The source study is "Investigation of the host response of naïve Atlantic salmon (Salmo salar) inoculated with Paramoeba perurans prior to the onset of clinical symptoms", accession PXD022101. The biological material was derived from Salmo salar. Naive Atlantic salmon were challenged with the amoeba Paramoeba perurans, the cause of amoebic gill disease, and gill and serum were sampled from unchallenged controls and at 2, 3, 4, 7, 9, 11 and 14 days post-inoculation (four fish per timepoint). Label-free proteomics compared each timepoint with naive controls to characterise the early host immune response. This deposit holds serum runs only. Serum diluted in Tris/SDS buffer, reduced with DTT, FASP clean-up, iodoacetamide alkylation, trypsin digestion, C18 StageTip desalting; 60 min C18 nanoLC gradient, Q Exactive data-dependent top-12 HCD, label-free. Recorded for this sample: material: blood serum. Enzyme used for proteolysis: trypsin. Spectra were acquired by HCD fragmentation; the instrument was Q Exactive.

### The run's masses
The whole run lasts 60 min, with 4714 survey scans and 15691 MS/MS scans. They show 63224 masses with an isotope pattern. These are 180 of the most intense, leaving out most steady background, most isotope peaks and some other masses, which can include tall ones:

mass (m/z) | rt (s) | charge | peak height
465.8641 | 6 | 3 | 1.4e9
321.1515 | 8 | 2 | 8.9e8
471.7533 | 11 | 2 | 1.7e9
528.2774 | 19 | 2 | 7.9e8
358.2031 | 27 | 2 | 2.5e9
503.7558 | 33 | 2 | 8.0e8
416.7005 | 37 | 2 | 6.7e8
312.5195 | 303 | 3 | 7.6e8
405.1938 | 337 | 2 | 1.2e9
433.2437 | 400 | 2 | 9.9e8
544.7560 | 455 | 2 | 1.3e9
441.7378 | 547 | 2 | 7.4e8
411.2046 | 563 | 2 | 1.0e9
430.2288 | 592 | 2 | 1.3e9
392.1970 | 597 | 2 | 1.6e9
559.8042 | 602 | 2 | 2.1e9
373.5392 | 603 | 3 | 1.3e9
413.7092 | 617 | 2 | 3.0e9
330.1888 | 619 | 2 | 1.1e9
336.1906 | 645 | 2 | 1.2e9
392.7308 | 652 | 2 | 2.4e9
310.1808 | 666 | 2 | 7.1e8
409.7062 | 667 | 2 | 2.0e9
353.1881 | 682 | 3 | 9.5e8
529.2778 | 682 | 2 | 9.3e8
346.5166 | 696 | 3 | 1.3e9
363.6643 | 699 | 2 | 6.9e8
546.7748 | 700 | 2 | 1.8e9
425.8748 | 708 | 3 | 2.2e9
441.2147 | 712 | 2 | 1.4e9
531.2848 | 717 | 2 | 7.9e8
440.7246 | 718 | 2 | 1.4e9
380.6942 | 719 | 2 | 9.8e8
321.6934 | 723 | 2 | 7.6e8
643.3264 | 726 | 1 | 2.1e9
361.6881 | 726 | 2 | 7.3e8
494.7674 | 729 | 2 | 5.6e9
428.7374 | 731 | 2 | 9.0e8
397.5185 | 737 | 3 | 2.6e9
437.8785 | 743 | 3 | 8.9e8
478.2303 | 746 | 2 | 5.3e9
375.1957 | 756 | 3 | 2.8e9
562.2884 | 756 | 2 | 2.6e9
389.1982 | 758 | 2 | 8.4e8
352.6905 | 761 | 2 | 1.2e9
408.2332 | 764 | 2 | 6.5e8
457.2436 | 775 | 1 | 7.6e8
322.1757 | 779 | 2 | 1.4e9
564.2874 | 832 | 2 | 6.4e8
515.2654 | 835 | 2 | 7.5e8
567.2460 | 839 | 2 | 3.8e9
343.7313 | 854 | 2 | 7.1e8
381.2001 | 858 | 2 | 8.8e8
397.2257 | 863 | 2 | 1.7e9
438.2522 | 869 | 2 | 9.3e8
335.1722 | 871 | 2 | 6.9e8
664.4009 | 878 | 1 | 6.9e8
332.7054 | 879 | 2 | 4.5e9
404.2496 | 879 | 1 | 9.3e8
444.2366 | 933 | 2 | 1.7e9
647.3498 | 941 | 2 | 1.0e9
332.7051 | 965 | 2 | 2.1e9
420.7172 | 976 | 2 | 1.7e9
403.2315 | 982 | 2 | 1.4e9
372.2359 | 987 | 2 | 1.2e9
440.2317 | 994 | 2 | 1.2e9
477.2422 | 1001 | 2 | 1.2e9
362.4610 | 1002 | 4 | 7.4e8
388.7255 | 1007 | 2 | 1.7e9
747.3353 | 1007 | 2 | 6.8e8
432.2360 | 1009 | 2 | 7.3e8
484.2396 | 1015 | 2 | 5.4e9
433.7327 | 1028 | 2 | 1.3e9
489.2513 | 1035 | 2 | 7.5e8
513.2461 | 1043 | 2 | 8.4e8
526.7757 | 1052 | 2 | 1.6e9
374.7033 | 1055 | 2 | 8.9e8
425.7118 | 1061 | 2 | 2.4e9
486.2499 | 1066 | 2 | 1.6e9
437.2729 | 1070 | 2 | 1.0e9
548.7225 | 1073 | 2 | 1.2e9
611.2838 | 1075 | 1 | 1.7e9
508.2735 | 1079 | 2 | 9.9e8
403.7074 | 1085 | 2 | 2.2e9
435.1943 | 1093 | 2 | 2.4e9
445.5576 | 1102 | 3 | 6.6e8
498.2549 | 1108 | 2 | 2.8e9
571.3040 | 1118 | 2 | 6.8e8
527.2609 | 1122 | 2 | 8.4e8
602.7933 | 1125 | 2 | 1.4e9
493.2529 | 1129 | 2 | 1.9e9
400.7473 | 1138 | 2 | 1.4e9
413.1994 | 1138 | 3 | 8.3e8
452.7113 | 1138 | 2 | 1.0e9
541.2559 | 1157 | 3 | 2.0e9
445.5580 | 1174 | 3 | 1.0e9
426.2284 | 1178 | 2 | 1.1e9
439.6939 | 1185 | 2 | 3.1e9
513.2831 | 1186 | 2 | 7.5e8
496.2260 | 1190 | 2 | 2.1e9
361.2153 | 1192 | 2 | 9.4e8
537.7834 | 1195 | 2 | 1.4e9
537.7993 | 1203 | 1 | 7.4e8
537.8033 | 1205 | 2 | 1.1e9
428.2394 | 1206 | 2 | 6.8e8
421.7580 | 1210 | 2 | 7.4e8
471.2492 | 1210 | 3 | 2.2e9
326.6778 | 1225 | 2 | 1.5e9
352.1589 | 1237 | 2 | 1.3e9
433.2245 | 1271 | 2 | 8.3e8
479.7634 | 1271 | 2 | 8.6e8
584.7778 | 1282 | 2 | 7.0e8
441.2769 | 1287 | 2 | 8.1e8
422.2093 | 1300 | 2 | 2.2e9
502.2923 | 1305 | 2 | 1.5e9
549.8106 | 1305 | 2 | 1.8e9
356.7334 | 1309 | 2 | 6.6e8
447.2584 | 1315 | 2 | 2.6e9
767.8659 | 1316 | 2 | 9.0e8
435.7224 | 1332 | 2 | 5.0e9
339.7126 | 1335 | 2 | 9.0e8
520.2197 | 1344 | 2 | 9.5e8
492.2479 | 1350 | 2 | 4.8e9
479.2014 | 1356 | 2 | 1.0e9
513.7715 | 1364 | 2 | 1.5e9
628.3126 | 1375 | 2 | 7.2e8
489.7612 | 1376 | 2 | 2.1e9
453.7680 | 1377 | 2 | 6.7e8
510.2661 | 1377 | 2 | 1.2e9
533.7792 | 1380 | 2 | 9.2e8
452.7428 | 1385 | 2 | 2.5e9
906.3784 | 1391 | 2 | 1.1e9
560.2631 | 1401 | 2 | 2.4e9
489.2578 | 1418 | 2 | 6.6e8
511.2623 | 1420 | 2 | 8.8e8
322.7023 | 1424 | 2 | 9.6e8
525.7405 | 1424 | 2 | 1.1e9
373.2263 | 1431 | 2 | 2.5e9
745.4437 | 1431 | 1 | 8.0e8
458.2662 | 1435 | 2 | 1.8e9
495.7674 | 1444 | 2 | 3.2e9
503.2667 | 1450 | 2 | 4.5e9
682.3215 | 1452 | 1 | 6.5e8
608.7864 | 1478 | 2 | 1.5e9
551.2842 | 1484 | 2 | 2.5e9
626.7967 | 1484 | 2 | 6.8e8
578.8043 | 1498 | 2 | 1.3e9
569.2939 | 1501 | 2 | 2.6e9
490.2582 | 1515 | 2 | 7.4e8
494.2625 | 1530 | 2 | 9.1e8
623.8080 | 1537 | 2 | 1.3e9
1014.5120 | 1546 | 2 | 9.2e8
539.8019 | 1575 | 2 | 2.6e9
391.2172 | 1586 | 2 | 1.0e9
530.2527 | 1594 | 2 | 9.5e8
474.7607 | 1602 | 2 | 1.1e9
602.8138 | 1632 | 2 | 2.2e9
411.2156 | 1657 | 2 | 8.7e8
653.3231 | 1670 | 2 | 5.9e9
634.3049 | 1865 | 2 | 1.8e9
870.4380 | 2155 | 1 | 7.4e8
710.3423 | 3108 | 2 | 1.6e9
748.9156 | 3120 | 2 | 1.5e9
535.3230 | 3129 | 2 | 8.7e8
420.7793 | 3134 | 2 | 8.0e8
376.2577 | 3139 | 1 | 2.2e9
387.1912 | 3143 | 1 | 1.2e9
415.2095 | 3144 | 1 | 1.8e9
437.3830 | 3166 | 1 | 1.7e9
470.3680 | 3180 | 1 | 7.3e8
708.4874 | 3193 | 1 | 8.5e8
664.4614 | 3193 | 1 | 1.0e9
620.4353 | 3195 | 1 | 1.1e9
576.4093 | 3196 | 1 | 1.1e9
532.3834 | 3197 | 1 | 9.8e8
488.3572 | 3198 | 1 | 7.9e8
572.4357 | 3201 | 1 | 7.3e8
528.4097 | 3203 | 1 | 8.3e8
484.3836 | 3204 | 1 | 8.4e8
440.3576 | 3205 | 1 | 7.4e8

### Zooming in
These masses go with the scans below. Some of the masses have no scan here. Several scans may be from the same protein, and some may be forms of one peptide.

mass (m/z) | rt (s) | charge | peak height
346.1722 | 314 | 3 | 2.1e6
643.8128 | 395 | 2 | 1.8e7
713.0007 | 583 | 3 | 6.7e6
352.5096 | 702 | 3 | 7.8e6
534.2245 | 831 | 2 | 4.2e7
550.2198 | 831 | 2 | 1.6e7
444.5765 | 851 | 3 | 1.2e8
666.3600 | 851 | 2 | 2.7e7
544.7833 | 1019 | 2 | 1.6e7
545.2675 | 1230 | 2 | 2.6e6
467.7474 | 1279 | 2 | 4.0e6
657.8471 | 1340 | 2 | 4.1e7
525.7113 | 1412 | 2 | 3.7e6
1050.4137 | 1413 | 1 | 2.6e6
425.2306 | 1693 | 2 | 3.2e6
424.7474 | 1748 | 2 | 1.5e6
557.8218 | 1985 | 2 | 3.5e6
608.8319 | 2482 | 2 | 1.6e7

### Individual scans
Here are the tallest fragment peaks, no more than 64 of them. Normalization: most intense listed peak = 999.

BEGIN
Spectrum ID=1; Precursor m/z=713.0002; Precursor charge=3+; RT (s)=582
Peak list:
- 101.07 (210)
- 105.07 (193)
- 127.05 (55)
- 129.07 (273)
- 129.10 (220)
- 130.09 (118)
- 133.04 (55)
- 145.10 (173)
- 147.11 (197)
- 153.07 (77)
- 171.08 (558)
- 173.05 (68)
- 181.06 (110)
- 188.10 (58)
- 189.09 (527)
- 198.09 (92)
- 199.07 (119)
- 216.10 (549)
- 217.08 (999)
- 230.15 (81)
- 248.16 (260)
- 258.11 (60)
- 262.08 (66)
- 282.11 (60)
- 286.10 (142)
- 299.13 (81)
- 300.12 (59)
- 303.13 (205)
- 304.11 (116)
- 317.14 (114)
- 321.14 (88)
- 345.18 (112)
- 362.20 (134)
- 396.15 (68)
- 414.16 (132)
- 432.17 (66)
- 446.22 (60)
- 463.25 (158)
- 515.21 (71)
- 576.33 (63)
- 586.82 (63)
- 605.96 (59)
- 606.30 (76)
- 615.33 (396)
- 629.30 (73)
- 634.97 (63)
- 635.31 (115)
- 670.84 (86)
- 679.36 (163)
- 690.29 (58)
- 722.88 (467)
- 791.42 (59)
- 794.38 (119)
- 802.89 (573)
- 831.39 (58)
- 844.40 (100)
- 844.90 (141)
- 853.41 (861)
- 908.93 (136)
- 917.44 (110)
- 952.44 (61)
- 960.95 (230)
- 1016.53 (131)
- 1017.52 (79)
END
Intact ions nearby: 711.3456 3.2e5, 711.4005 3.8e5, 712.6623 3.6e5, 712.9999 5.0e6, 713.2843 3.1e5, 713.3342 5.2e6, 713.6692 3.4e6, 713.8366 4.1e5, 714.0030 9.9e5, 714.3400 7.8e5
Annotated peaks:
ion	m/z
y1+ +K	147.11
y2+ +T	248.16
y3+ +N	362.20
y4+ +T	463.25
y5+ +L	576.33
y7+ +SQ	791.42
y9+ +PQ	1016.53
y10++ +R	586.82
y11++ +G	615.33
y12++ +Q	679.36
y13++ +S	722.88
y14++ +C[Carbamidomethyl]	802.89
y15++ +T	853.41
y16++ +Q	917.44
y17++ +S	960.95
b2+ +TD	217.08
b3+ +S	304.11
b4+ +Q	432.17
y1-H2O+	129.10
y1-NH3+	130.09
y2-H2O+	230.15
y3-NH3+	345.18
y4-NH3+	446.22
y12-NH3++	670.84
y14-NH3++	794.38
y15-H2O++	844.40
y15-NH3++	844.90
y16-NH3++	908.93
y17-NH3++	952.44
b2-H2O+	199.07
b3-H2O+	286.10
b4-H2O+	414.16
b5-H2O+	515.21
a2+	189.09
int(SQ-CO)	188.10
int(SQ-H2O)	198.09
int(SQ)	216.10
int(TC[Carbamidomethyl])	262.08
int(SQT-H2O)	299.13
int(SQT)	317.14
immonium Q	101.07
immonium C(cam)	133.04
Sequence: TDSQTC[Carbamidomethyl]SQGRPQSQLTNTK
Reliability: 0.99
Protein: L-rhamnose-binding lectin CSL1 isoform X1 (LOC106608489, A0A1S3SC33)

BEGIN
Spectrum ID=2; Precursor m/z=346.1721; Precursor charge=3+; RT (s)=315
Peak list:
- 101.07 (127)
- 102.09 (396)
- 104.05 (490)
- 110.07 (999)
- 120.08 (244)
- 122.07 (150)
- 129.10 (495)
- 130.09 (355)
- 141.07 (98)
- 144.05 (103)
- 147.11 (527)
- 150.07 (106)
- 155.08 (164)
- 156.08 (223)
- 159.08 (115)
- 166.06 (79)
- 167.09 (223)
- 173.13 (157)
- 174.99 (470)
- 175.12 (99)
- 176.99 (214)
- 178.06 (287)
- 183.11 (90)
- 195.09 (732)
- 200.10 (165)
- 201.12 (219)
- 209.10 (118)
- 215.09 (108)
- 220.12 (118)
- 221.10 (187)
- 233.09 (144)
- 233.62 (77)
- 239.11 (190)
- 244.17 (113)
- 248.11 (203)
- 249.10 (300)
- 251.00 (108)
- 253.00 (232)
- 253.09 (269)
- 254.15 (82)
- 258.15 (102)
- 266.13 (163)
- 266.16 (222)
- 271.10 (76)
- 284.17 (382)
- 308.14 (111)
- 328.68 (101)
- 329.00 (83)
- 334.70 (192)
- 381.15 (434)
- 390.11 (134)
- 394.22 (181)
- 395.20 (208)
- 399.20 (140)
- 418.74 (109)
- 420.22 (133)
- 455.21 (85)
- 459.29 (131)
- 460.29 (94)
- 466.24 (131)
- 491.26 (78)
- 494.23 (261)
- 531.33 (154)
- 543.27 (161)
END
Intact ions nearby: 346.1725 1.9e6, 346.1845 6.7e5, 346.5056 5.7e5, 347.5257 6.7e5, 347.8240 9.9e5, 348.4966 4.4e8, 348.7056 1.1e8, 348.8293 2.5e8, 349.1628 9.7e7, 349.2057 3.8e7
Annotated peaks:
ion	m/z
y1+ +K	147.11
y2+ +H	284.17
y4+ +MQ	543.27
y5++ +L	328.68
b2+ +GH	195.09
b3+ +A	266.13
b4+ +D	381.15
b5+ +L	494.23
y1-H2O+	129.10
y1-NH3+	130.09
y2-H2O+	266.16
y3-H2O+	394.22
y3-NH3+	395.20
b3-H2O+	248.11
a2+	167.09
a5+	466.24
immonium Q	101.07
immonium M	104.05
immonium H	110.07
Sequence: GHADLMQHK
Reliability: 0.99
Protein: Betaine--homocysteine S-methyltransferase 1 (bhmt, B5DGE7)

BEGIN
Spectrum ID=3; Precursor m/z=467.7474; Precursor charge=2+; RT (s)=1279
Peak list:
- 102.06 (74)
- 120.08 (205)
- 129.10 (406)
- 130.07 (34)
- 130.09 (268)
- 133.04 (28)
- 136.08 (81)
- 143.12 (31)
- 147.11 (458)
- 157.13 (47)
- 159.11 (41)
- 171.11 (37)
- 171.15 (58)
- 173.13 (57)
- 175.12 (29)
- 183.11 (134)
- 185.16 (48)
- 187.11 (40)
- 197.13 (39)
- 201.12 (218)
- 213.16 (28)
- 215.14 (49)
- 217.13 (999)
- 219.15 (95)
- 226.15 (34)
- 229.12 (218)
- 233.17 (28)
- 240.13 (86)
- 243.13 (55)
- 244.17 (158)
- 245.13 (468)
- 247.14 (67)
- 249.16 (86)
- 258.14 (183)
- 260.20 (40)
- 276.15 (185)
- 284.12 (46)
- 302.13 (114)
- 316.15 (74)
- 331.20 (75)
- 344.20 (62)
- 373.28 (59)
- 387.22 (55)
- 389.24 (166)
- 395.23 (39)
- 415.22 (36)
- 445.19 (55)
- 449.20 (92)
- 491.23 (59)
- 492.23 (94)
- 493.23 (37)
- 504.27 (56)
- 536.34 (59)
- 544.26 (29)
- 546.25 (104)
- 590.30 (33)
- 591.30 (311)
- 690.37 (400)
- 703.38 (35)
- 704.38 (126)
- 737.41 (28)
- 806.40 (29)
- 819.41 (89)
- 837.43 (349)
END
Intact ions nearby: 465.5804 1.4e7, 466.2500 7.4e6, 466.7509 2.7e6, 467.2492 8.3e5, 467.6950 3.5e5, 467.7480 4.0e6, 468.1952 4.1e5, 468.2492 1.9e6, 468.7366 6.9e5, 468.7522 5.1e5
Annotated peaks:
ion	m/z
y1+ +K	147.11
y2+ +E	276.15
y3+ +I	389.24
y4+ +D	504.27
y5+ +S	591.30
y6+ +V	690.37
y7+ +F	837.43
b2+ +PF	245.13
b3+ +V	344.20
b5+ +SD	546.25
y1-H2O+	129.10
y1-NH3+	130.09
y2-H2O+	258.14
a2+	217.13
int(VS-CO)	159.11
int(VS)	187.11
int(DI-CO)	201.12
int(IE-CO)	215.14
int(FV-CO)	219.15
int(DI)	229.12
int(IE)	243.13
int(FV)	247.14
int(VSD-H2O)	284.12
int(VSD)	302.13
int(SDI)	316.15
int(VSDI)	415.22
int(SDIE)	445.19
int(FVSD)	449.20
immonium E	102.06
immonium F	120.08
Sequence: PFVSDIEK
Reliability: 0.99
Protein: Type-4 ice-structuring protein LS-12 (AFP4, B5XDA4)

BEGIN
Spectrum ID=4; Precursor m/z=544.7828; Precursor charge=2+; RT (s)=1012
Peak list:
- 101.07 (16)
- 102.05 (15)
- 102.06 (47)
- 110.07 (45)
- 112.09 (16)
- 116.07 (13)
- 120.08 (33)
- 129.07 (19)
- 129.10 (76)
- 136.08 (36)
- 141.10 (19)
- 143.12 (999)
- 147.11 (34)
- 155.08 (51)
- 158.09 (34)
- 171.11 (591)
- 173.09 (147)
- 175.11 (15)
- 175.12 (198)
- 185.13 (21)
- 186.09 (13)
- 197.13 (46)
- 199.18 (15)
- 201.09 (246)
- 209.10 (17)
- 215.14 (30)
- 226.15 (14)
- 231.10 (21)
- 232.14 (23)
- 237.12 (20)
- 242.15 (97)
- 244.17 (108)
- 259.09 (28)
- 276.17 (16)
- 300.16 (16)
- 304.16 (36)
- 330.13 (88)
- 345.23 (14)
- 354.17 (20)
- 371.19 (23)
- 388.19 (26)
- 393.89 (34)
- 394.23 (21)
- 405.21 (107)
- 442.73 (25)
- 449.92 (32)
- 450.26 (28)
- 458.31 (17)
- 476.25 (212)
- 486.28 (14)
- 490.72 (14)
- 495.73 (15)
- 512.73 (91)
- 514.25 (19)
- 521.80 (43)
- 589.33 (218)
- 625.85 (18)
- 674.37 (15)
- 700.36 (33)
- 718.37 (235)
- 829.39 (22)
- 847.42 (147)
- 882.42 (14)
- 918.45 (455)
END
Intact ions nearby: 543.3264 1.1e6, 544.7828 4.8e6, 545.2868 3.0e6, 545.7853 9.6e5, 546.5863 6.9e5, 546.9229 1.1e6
Annotated peaks:
ion	m/z
y1+ +R	175.12
y2+ +E	304.16
y3+ +T	405.21
y4+ +A	476.25
y5+ +L	589.33
y6+ +E	718.37
y7+ +E	847.42
y8+ +A	918.45
b2+ +AV	171.11
b3+ +A	242.15
b4+ +E	371.19
y1-NH3+	158.09
y3-NH3+	388.19
y6-H2O+	700.36
a2+	143.12
int(AT-H2O)	155.08
int(AT)	173.09
int(LA)	185.13
int(AE)	201.09
int(TE)	231.10
int(EE)	259.09
int(VAE)	300.16
int(AEE)	330.13
immonium E	102.06
immonium R-NH3	112.09
Sequence: AVAEELATER
Reliability: 0.99
Protein: Betaine--homocysteine S-methyltransferase 1 (bhmt, B5DGE7)

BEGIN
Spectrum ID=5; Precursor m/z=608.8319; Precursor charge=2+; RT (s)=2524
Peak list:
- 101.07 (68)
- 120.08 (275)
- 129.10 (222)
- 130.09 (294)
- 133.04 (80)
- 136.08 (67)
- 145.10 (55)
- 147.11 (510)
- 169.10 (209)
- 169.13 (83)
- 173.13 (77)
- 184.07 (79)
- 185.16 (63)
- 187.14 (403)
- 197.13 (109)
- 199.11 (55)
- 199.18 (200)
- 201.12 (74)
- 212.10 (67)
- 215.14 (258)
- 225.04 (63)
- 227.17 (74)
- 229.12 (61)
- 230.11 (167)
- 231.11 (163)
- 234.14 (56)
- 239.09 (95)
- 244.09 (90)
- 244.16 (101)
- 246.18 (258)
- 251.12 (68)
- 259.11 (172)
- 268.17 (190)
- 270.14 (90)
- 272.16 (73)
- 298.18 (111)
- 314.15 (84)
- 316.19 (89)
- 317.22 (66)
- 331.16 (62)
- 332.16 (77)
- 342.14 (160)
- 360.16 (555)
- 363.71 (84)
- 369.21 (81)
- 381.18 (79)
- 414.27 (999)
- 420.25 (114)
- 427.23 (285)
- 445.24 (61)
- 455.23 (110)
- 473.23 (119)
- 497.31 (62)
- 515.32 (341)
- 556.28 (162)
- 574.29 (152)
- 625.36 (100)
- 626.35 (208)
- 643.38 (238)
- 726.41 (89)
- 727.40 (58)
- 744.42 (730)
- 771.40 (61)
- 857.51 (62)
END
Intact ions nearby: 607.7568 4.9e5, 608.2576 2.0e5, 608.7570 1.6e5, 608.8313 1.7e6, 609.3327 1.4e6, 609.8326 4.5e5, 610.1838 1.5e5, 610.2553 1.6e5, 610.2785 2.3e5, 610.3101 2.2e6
Annotated peaks:
ion	m/z
y1+ +K	147.11
y3+ +IG	317.22
y4+ +P	414.27
y7+ +ASA	643.38
y8+ +T	744.42
y9+ +L	857.51
b4+	360.16
b5+ +L	473.23
b6+ +T	574.29
y1-H2O+	129.10
y1-NH3+	130.09
y7-H2O+	625.36
y7-NH3+	626.35
y8-H2O+	726.41
y8-NH3+	727.40
y8-H2O++	363.71
y9-H2O++	420.25
b4-H2O+	342.14
b5-H2O+	455.23
b6-H2O+	556.28
a5+	445.24
int(AP)	169.10
int(TL-CO)	187.14
int(TL-H2O)	197.13
int(ASA-H2O)	212.10
int(TL)	215.14
int(ASA)	230.11
int(PIG)	268.17
int(TLT-H2O)	298.18
int(TLT)	316.19
int(TASA)	331.16
int(SAPI)	369.21
Sequence: GNSTLTASAPIGK
Reliability: 0.55
Other contenders: GNSTTLASAPIGK (0.20)

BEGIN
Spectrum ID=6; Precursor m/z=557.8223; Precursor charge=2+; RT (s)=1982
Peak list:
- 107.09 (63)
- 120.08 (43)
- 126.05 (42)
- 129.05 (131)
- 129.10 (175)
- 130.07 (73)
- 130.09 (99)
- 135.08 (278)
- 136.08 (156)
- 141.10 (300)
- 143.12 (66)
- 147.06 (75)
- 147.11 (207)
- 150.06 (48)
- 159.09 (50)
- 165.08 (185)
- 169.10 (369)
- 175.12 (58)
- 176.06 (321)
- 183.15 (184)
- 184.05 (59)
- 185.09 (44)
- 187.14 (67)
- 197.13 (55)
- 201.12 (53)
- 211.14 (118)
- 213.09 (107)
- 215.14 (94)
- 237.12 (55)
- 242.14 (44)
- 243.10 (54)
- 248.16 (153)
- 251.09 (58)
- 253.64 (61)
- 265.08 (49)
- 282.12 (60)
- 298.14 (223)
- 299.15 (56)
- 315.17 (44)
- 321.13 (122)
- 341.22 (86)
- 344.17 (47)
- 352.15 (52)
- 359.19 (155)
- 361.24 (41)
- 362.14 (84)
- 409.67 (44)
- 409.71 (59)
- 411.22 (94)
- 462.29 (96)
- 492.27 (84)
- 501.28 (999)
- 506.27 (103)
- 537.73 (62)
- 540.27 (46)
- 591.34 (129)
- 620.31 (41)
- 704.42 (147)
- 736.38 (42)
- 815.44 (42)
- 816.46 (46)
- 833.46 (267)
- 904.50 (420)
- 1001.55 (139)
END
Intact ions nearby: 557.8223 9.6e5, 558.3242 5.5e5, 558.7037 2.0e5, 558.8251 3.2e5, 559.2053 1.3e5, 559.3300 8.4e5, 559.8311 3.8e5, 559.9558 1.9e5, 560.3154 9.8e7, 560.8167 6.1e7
Annotated peaks:
ion	m/z
y1+ +K	147.11
y2+ +T	248.16
y3+ +L	361.24
y4+ +T	462.29
y5+ +E	591.34
y6+ +I	704.42
y7+ +E	833.46
y8+ +A	904.50
y9+ +P	1001.55
y9++	501.28
b2+ +IP	211.14
b4+ +AE	411.22
y1-H2O+	129.10
y1-NH3+	130.09
y9-H2O++	492.27
b7-H2O+	736.38
a2+	183.15
int(PA-CO)	141.10
int(PA)	169.10
int(TL-CO)	187.14
int(TL-H2O)	197.13
int(TL)	215.14
int(PAE)	298.14
int(PAEIE)	540.27
Sequence: IPAEIETLTK
Reliability: 0.99
Protein: Type-4 ice-structuring protein LS-12 (AFP4, B5XDA4)

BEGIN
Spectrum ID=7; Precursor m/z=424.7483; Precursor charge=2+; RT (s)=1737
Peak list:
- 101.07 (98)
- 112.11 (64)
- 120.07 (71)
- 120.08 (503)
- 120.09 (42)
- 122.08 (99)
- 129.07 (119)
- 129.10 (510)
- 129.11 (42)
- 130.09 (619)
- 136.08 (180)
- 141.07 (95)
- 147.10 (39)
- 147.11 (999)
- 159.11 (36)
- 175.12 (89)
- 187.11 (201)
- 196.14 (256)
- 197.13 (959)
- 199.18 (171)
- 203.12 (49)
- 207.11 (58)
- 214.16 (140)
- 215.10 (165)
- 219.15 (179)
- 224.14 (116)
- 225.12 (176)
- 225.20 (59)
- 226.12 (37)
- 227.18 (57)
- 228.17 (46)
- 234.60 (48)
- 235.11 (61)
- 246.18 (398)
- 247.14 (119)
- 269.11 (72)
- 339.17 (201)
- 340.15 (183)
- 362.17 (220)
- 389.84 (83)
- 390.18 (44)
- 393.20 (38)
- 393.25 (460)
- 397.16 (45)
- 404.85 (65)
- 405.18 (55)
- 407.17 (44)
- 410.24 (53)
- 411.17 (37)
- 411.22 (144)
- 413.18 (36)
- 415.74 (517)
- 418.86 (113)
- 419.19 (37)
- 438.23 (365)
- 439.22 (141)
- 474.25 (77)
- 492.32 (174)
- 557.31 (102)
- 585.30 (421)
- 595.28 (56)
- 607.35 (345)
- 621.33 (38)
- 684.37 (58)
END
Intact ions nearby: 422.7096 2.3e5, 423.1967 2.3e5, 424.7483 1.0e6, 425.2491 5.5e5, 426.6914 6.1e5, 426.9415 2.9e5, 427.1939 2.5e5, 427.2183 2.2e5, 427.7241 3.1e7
Annotated peaks:
ion	m/z
y1+ +K	147.11
y2+ +V	246.18
y3+ +F	393.25
y4+ +V	492.32
y5+ +D	607.35
y1-H2O+	129.10
y1-NH3+	130.09
y2-H2O+	228.17
b2-H2O+	224.14
b2-NH3+	225.12
b3-H2O+	339.17
b3-NH3+	340.15
b4-H2O+	438.23
b5-H2O+	585.30
b6-H2O+	684.37
a1+	101.07
a2+	214.16
precursor-H2O++	415.74
int(DV-CO)	187.11
int(DV)	215.10
int(VF-CO)	219.15
int(VF)	247.14
int(DVF)	362.17
immonium F	120.08
Sequence: QLDVFVK
Reliability: 0.99
Protein: Betaine--homocysteine S-methyltransferase 1 (bhmt, B5DGE7)

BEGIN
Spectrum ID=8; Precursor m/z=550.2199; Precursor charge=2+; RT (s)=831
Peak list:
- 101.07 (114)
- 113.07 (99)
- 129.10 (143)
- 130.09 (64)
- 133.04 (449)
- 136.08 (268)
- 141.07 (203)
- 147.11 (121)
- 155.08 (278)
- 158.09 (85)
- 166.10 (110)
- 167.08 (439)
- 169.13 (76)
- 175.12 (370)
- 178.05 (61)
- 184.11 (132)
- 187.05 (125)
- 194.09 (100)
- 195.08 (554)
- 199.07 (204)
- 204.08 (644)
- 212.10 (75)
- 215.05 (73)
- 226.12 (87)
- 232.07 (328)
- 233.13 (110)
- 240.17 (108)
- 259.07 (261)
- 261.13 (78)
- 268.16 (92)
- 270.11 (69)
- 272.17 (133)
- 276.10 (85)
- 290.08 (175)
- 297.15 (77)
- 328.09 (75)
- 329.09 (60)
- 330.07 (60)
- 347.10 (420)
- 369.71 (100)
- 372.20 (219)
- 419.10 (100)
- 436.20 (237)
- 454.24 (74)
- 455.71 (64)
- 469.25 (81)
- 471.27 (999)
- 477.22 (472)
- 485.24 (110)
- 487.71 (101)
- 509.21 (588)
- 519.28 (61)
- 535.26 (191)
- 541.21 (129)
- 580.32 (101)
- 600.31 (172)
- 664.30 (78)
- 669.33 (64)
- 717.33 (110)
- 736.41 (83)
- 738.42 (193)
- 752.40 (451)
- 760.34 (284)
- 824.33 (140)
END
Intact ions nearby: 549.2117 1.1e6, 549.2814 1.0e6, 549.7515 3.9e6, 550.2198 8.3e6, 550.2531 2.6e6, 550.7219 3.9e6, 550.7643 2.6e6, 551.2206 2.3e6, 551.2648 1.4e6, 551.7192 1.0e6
Annotated peaks:
ion	m/z
y1+ +R	175.12
y3+ +NM[Oxidation]	436.20
y4+ +V	535.26
y5+ +E	664.30
y6+ +C[Carbamidomethyl]	824.33
b2+ +QM[Oxidation]	276.10
y1-NH3+	158.09
y3-CH4SO+	372.20
y4-CH4SO+	471.27
y5-CH4SO+	600.31
y6-CH4SO+	760.34
b2-CH4SO+	212.10
b2-NH3+	259.07
b3-NH3+	419.10
a1+	101.07
precursor-H2O++	541.21
immonium C(cam)	133.04
Sequence: QM[Oxidation]C[Carbamidomethyl]EVNM[Oxidation]R
Reliability: 0.90
Protein: L-rhamnose-binding lectin CSL1 isoform X1 (LOC106608489, A0A1S3SC33)

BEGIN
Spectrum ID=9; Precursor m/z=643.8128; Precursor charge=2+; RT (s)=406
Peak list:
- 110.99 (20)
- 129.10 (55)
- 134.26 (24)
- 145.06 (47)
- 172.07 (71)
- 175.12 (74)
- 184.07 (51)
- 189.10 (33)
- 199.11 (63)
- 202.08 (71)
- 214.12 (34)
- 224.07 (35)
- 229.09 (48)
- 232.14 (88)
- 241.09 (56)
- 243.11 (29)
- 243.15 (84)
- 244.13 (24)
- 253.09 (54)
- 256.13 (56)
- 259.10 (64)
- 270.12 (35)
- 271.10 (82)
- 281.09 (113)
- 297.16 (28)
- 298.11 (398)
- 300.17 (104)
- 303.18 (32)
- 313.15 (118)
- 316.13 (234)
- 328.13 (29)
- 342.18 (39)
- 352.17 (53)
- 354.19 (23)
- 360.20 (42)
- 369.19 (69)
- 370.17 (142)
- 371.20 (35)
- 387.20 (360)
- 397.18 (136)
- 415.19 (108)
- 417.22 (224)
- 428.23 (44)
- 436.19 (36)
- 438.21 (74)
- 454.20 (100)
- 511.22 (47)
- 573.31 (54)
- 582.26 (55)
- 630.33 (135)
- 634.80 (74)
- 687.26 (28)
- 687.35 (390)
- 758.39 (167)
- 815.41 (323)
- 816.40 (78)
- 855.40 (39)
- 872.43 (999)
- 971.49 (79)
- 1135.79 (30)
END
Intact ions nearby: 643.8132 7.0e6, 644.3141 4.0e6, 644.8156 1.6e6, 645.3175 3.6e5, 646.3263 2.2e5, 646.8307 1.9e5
Annotated peaks:
ion	m/z
y1+ +R	175.12
y2+ +G	232.14
y3+ +A	303.18
y4+ +G	360.20
y5+ +G	417.22
y7+ +GV	573.31
y8+ +G	630.33
y9+ +G	687.35
y10+ +A	758.39
y11+ +G	815.41
y12+ +G	872.43
b2+ +SG	145.06
b3+ +G	202.08
b4+ +G	259.10
b5+ +G	316.13
b6+ +V	415.19
y12-NH3+	855.40
b3-H2O+	184.07
b4-H2O+	241.09
b5-H2O+	298.11
b6-H2O+	397.18
b7-H2O+	454.20
b8-H2O+	511.22
b9-H2O+	582.26
a6+	387.20
precursor-H2O++	634.80
int(GGG)	172.07
int(GGV)	214.12
int(GGGG)	229.09
int(GGAG)	243.11
Sequence: SGGGGVGGAGGGVGGAGR
Reliability: 0.99
Protein: Inter-alpha-trypsin inhibitor heavy chain H3 isoform X1 (LOC106583443, A0A1S3P657)

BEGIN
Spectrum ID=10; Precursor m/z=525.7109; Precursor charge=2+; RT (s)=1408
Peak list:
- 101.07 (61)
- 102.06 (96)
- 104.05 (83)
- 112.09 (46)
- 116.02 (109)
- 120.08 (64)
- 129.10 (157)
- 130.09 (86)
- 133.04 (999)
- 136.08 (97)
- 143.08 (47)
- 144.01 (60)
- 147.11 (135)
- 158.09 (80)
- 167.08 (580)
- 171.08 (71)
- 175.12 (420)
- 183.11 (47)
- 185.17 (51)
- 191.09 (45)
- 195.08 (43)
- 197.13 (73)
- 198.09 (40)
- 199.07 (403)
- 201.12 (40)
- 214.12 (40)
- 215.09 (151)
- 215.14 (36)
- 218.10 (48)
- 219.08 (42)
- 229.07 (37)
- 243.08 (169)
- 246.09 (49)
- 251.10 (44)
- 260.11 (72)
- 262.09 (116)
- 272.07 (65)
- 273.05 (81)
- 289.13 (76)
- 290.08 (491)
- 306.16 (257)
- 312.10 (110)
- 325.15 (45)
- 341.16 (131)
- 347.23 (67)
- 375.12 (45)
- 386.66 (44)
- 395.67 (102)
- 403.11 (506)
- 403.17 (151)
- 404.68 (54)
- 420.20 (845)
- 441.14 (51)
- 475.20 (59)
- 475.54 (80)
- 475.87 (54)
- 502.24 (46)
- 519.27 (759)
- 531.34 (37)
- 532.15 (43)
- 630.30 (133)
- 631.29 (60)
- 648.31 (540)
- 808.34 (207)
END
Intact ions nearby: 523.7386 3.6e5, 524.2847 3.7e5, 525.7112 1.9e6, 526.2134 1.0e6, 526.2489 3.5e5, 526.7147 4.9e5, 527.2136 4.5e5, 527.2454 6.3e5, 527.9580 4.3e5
Annotated peaks:
ion	m/z
y1+ +R	175.12
y2+ +M	306.16
y3+ +N	420.20
y4+ +V	519.27
y5+ +E	648.31
y6+ +C[Carbamidomethyl]	808.34
y6++	404.68
b2+ +[Gln->pyro-Glu]-QM	243.08
b3+ +C[Carbamidomethyl]	403.11
b4+ +E	532.15
y1-NH3+	158.09
y2-NH3+	289.13
y3-NH3+	403.17
y4-NH3+	502.24
y5-H2O+	630.30
y6-H2O++	395.67
a2+	215.09
a3+	375.12
int(VN)	214.12
int(NM-CO)	218.10
int(NM)	246.09
int(C[Carbamidomethyl]E-CO)	262.09
int(C[Carbamidomethyl]E-H2O)	272.07
int(C[Carbamidomethyl]E)	290.08
immonium Q	101.07
immonium E	102.06
immonium M	104.05
immonium R-NH3	112.09
immonium C(cam)	133.04
Sequence: [Gln->pyro-Glu]-QMC[Carbamidomethyl]EVNMR
Reliability: 0.99
Protein: L-rhamnose-binding lectin CSL1 isoform X1 (LOC106608489, A0A1S3SC33)

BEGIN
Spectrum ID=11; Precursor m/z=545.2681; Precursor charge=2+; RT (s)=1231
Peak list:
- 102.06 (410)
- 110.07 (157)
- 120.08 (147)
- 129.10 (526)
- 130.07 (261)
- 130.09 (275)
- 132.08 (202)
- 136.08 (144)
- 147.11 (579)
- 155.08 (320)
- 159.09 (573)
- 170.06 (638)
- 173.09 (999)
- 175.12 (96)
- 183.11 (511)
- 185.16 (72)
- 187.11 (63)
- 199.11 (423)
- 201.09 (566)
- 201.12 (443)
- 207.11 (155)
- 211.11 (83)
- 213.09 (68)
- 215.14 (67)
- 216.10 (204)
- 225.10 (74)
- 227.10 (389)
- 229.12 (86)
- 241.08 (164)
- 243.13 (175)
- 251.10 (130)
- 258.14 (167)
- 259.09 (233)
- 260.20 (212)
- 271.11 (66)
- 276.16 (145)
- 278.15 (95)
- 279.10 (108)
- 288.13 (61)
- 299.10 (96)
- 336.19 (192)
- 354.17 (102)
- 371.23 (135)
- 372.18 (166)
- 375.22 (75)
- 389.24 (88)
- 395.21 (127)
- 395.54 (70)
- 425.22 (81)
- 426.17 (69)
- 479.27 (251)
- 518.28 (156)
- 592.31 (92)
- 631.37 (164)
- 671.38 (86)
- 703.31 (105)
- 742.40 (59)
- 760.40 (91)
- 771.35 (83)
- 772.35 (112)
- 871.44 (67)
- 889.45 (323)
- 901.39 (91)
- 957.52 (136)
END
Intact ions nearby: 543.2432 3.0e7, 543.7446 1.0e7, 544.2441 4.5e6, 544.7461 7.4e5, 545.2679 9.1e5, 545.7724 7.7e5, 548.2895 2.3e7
Annotated peaks:
ion	m/z
y1+ +K	147.11
y2+ +L	260.20
y3+ +E	389.24
y4+ +E	518.28
y5+ +L	631.37
y7+ +EE	889.45
b2+ +AE	201.09
y1-H2O+	129.10
y1-NH3+	130.09
y3-H2O+	371.23
y6-H2O+	742.40
y7-H2O+	871.44
a2+	173.09
int(EEL-H2O)	354.17
int(EEL)	372.18
immonium E	102.06
Sequence: AEEELEELK
Reliability: 0.99
Protein: Thrombospondin-4-B (LOC106568354, A0ABM3CPI8)

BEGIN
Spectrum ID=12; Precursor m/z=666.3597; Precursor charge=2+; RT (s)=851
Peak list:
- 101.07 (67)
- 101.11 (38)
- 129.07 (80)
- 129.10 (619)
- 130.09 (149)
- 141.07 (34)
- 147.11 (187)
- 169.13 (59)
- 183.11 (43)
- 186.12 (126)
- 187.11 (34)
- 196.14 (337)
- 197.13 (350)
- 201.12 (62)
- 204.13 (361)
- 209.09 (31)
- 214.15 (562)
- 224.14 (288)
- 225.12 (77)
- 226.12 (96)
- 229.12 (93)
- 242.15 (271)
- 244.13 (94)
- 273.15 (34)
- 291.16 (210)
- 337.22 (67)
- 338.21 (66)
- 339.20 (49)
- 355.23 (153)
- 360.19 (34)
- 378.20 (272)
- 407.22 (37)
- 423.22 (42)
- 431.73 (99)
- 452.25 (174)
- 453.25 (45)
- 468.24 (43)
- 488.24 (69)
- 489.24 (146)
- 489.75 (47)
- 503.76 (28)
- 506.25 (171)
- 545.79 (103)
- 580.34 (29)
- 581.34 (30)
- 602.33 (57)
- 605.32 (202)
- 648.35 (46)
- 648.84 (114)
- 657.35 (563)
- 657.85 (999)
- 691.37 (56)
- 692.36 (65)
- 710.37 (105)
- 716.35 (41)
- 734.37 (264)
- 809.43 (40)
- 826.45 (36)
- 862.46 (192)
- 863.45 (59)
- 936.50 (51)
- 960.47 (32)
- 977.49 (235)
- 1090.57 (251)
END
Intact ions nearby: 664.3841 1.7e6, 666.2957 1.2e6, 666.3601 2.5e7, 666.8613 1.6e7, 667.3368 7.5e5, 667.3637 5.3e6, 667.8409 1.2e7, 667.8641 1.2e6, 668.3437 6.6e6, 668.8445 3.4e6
Annotated peaks:
ion	m/z
y1+ +K	147.11
y2+ +G	204.13
y3+ +S	291.16
y4+ +S	378.20
y5+ +Q	506.25
y6+ +V	605.32
y7+ +E	734.37
y8+ +K	862.46
y8++	431.73
y9+ +D	977.49
y10+ +L	1090.57
y10++	545.79
y11++ +L	602.33
b2+ +QL	242.15
b3+ +L	355.23
y1-H2O+	129.10
y1-NH3+	130.09
y2-H2O+	186.12
y2-NH3+	187.11
y3-H2O+	273.15
y4-H2O+	360.19
y5-H2O+	488.24
y7-H2O+	716.35
y8-NH3++	423.22
b2-H2O+	224.14
b2-NH3+	225.12
b3-H2O+	337.22
b3-NH3+	338.21
b4-H2O+	452.25
b5-H2O+	580.34
b6-NH3+	710.37
b7-NH3+	809.43
a1+	101.07
a2+	214.15
precursor-H2O++	657.35
precursor-NH3++	657.85
int(LD-CO)	201.12
int(LD)	229.12
int(DK)	244.13
immonium K	101.11
Sequence: QLLDKEVQSSGK
Reliability: 0.99
Protein: Inter-alpha-trypsin inhibitor heavy chain H3 isoform X1 (LOC106583443, A0A1S3P657)

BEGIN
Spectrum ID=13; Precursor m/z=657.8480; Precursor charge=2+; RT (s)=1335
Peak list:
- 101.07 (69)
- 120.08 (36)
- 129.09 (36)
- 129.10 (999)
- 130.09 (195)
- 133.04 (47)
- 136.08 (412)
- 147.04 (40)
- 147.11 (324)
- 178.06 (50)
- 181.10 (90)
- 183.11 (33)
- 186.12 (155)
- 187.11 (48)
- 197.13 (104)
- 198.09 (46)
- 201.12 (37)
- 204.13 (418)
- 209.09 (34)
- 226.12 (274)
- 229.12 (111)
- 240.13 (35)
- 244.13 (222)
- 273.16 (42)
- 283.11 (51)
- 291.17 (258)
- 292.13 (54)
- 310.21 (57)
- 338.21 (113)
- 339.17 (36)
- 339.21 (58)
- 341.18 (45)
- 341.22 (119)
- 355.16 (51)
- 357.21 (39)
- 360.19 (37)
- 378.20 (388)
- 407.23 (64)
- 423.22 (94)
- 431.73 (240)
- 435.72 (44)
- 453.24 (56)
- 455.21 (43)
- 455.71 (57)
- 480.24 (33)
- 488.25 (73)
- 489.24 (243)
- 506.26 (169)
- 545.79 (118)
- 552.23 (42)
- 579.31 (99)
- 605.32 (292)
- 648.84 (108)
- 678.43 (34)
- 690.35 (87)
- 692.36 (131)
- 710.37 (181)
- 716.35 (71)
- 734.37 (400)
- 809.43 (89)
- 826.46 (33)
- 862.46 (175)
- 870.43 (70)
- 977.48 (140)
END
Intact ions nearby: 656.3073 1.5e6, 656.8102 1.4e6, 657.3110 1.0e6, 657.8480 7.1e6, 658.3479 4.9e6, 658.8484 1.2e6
Against scan 12, the neutral mass is about 17.02 Da lighter. Recurring here: that scan's y4+, y5+, y6+, y7+, y8+, y8++, y9+ and y10++. Shifted by that mass: scan 12's b3+ to 338.21.
Annotated peaks:
ion	m/z
y1+ +K	147.11
y2+ +G	204.13
y3+ +S	291.17
y4+ +S	378.20
y5+ +Q	506.26
y6+ +V	605.32
y7+ +E	734.37
y8+ +K	862.46
y8++	431.73
y9+ +D	977.48
y10++ +L	545.79
b3+ +[Gln->pyro-Glu]-QLL	338.21
b4+ +D	453.24
b6+ +KE	710.37
b7+ +V	809.43
y1-H2O+	129.10
y1-NH3+	130.09
y2-H2O+	186.12
y2-NH3+	187.11
y3-H2O+	273.16
y4-H2O+	360.19
y5-H2O+	488.25
y7-H2O+	716.35
y8-NH3++	423.22
y9-H2O++	480.24
b6-H2O+	692.36
a2+	197.13
a3+	310.21
precursor-H2O++	648.84
int(LD-CO)	201.12
int(LD)	229.12
int(DK)	244.13
int(LDK)	357.21
immonium Q	101.07
Sequence: [Gln->pyro-Glu]-QLLDKEVQSSGK
Reliability: 0.99
Protein: Inter-alpha-trypsin inhibitor heavy chain H3 isoform X1 (LOC106583443, A0A1S3P657)

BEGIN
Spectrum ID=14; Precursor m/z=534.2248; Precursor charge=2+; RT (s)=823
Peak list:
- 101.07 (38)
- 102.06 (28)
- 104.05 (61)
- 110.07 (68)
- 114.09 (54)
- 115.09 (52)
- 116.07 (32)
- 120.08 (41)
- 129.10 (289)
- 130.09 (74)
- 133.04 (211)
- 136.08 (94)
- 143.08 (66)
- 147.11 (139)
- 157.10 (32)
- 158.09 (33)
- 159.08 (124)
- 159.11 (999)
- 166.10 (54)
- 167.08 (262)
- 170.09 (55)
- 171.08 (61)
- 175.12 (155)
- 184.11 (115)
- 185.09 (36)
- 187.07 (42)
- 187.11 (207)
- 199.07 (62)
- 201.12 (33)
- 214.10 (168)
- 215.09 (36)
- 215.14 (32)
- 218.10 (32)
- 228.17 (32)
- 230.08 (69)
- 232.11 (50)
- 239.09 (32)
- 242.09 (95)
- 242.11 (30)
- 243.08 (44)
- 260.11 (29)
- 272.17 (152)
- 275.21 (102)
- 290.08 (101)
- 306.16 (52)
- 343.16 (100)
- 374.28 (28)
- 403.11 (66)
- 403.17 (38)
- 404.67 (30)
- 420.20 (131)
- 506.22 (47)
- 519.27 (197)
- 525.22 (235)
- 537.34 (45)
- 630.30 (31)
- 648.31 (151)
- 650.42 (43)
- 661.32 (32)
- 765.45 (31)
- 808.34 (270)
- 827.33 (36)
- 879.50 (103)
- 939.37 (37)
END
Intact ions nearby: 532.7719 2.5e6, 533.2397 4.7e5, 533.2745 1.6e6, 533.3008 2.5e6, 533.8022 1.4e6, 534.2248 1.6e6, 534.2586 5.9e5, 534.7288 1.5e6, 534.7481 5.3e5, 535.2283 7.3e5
Against scan 10, this peptide measures about 17.03 Da heavier. Recurring here: scan 10's y1+, y2+, y3+, y4+, y5+, y6+ and y6++. Moved by the same mass: that scan's b2+ to 260.11.
Annotated peaks:
ion	m/z
y1+ +R	175.12
y2+ +M	306.16
y3+ +N	420.20
y4+ +V	519.27
y5+ +E	648.31
y6+ +C[Carbamidomethyl]	808.34
y6++	404.67
b2+ +QM	260.11
y1-NH3+	158.09
y3-NH3+	403.17
y5-H2O+	630.30
b2-H2O+	242.09
b2-NH3+	243.08
b3-NH3+	403.11
a1+	101.07
a2+	232.11
precursor-H2O++	525.22
int(EVN)	343.16
immonium E	102.06
immonium M	104.05
immonium C(cam)	133.04
Sequence: QMC[Carbamidomethyl]EVNMR
Reliability: 0.99
Protein: L-rhamnose-binding lectin CSL1 isoform X1 (LOC106608489, A0A1S3SC33)
Likely co-fragmented peptide: SVNDLYVKK/2 at m/z 533.30, with y1+ 147.11, b2+ 187.11, y2+ 275.21, y3+ 374.28, y4+ 537.34, y5+ 650.42, y6+ 765.45, y7+ 879.50

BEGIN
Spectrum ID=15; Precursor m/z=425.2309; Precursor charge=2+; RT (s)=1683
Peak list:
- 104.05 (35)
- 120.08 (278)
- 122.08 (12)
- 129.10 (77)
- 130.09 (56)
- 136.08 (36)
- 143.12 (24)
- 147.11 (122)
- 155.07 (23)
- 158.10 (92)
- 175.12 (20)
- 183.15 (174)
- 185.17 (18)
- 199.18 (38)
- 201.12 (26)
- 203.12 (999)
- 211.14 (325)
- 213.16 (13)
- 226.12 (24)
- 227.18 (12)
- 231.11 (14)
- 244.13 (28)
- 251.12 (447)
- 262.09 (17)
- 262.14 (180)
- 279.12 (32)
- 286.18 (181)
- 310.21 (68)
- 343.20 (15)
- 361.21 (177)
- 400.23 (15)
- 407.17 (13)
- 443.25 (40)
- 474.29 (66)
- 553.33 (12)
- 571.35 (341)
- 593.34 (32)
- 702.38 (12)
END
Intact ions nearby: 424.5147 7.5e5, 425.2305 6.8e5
Annotated peaks:
ion	m/z
y1+ +K	147.11
y2+ +D	262.14
y3+ +V	361.21
y4+ +L	474.29
y5+ +P	571.35
y5++	286.18
y6+ +M	702.38
b2+ +FM	279.12
y1-H2O+	129.10
y1-NH3+	130.09
y2-H2O+	244.13
y3-H2O+	343.20
y5-H2O+	553.33
a2+	251.12
int(PL-CO)	183.15
int(LV-CO)	185.17
int(PL)	211.14
int(LV)	213.16
int(PLV)	310.21
immonium M	104.05
immonium F	120.08
Sequence: FMPLVDK
Reliability: 0.99
Protein: Type-4 ice-structuring protein LS-12 (AFP4, B5XDA4)

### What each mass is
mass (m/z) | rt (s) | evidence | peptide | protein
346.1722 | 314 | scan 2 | GHADLMQHK | bhmt
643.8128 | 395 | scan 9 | SGGGGVGGAGGGVGGAGR | Inter-alpha-trypsin inhibitor heavy chain H3 isoform X1 (A0A1S3P657)
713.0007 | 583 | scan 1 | TDSQTC[Carbamidomethyl]SQGRPQSQLTNTK | L-rhamnose-binding lectin CSL1 isoform X1 (A0A1S3SC33)
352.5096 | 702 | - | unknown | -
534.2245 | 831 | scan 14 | QMC[Carbamidomethyl]EVNMR | L-rhamnose-binding lectin CSL1 isoform X1 (A0A1S3SC33)
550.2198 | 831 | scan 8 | QM[Oxidation]C[Carbamidomethyl]EVNM[Oxidation]R | L-rhamnose-binding lectin CSL1 isoform X1 (A0A1S3SC33)
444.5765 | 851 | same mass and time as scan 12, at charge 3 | QLLDKEVQSSGK | Inter-alpha-trypsin inhibitor heavy chain H3 isoform X1 (A0A1S3P657)
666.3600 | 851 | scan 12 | QLLDKEVQSSGK | Inter-alpha-trypsin inhibitor heavy chain H3 isoform X1 (A0A1S3P657)
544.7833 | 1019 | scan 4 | AVAEELATER | bhmt
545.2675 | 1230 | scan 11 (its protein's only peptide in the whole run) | AEEELEELK | Thrombospondin-4-B (A0ABM3CPI8) (rests on one peptide)
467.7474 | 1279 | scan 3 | PFVSDIEK | AFP4
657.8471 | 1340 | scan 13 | [Gln->pyro-Glu]-QLLDKEVQSSGK | Inter-alpha-trypsin inhibitor heavy chain H3 isoform X1 (A0A1S3P657)
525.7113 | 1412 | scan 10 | [Gln->pyro-Glu]-QMC[Carbamidomethyl]EVNMR | L-rhamnose-binding lectin CSL1 isoform X1 (A0A1S3SC33)
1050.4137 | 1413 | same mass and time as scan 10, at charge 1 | [Gln->pyro-Glu]-QMC[Carbamidomethyl]EVNMR | L-rhamnose-binding lectin CSL1 isoform X1 (A0A1S3SC33)
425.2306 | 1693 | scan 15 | FMPLVDK | AFP4
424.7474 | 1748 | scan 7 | QLDVFVK | bhmt
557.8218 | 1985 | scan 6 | IPAEIETLTK | AFP4
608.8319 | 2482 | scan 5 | GNSTLTASAPIGK (uncertain) | -

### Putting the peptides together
- Scans 1, 8, 10 and 14: 2 peptides of L-rhamnose-binding lectin CSL1 isoform X1 (LOC106608489, A0A1S3SC33). These scans cover residues 160-178 and 196-203 of its 325 residues.
- Scans 2, 4 and 7: 3 peptides of Betaine--homocysteine S-methyltransferase 1 (bhmt, B5DGE7). These scans cover residues 139-145, 304-313 and 373-381 of its 400 residues.
- Scans 3, 6 and 15: 3 peptides of Type-4 ice-structuring protein LS-12 (AFP4, B5XDA4). These scans cover residues 27-36, 85-92 and 105-111 of its 145 residues.
- Scans 9, 12 and 13: 2 peptides of Inter-alpha-trypsin inhibitor heavy chain H3 isoform X1 (LOC106583443, A0A1S3P657). These scans cover residues 539-550 and 645-662 of its 929 residues.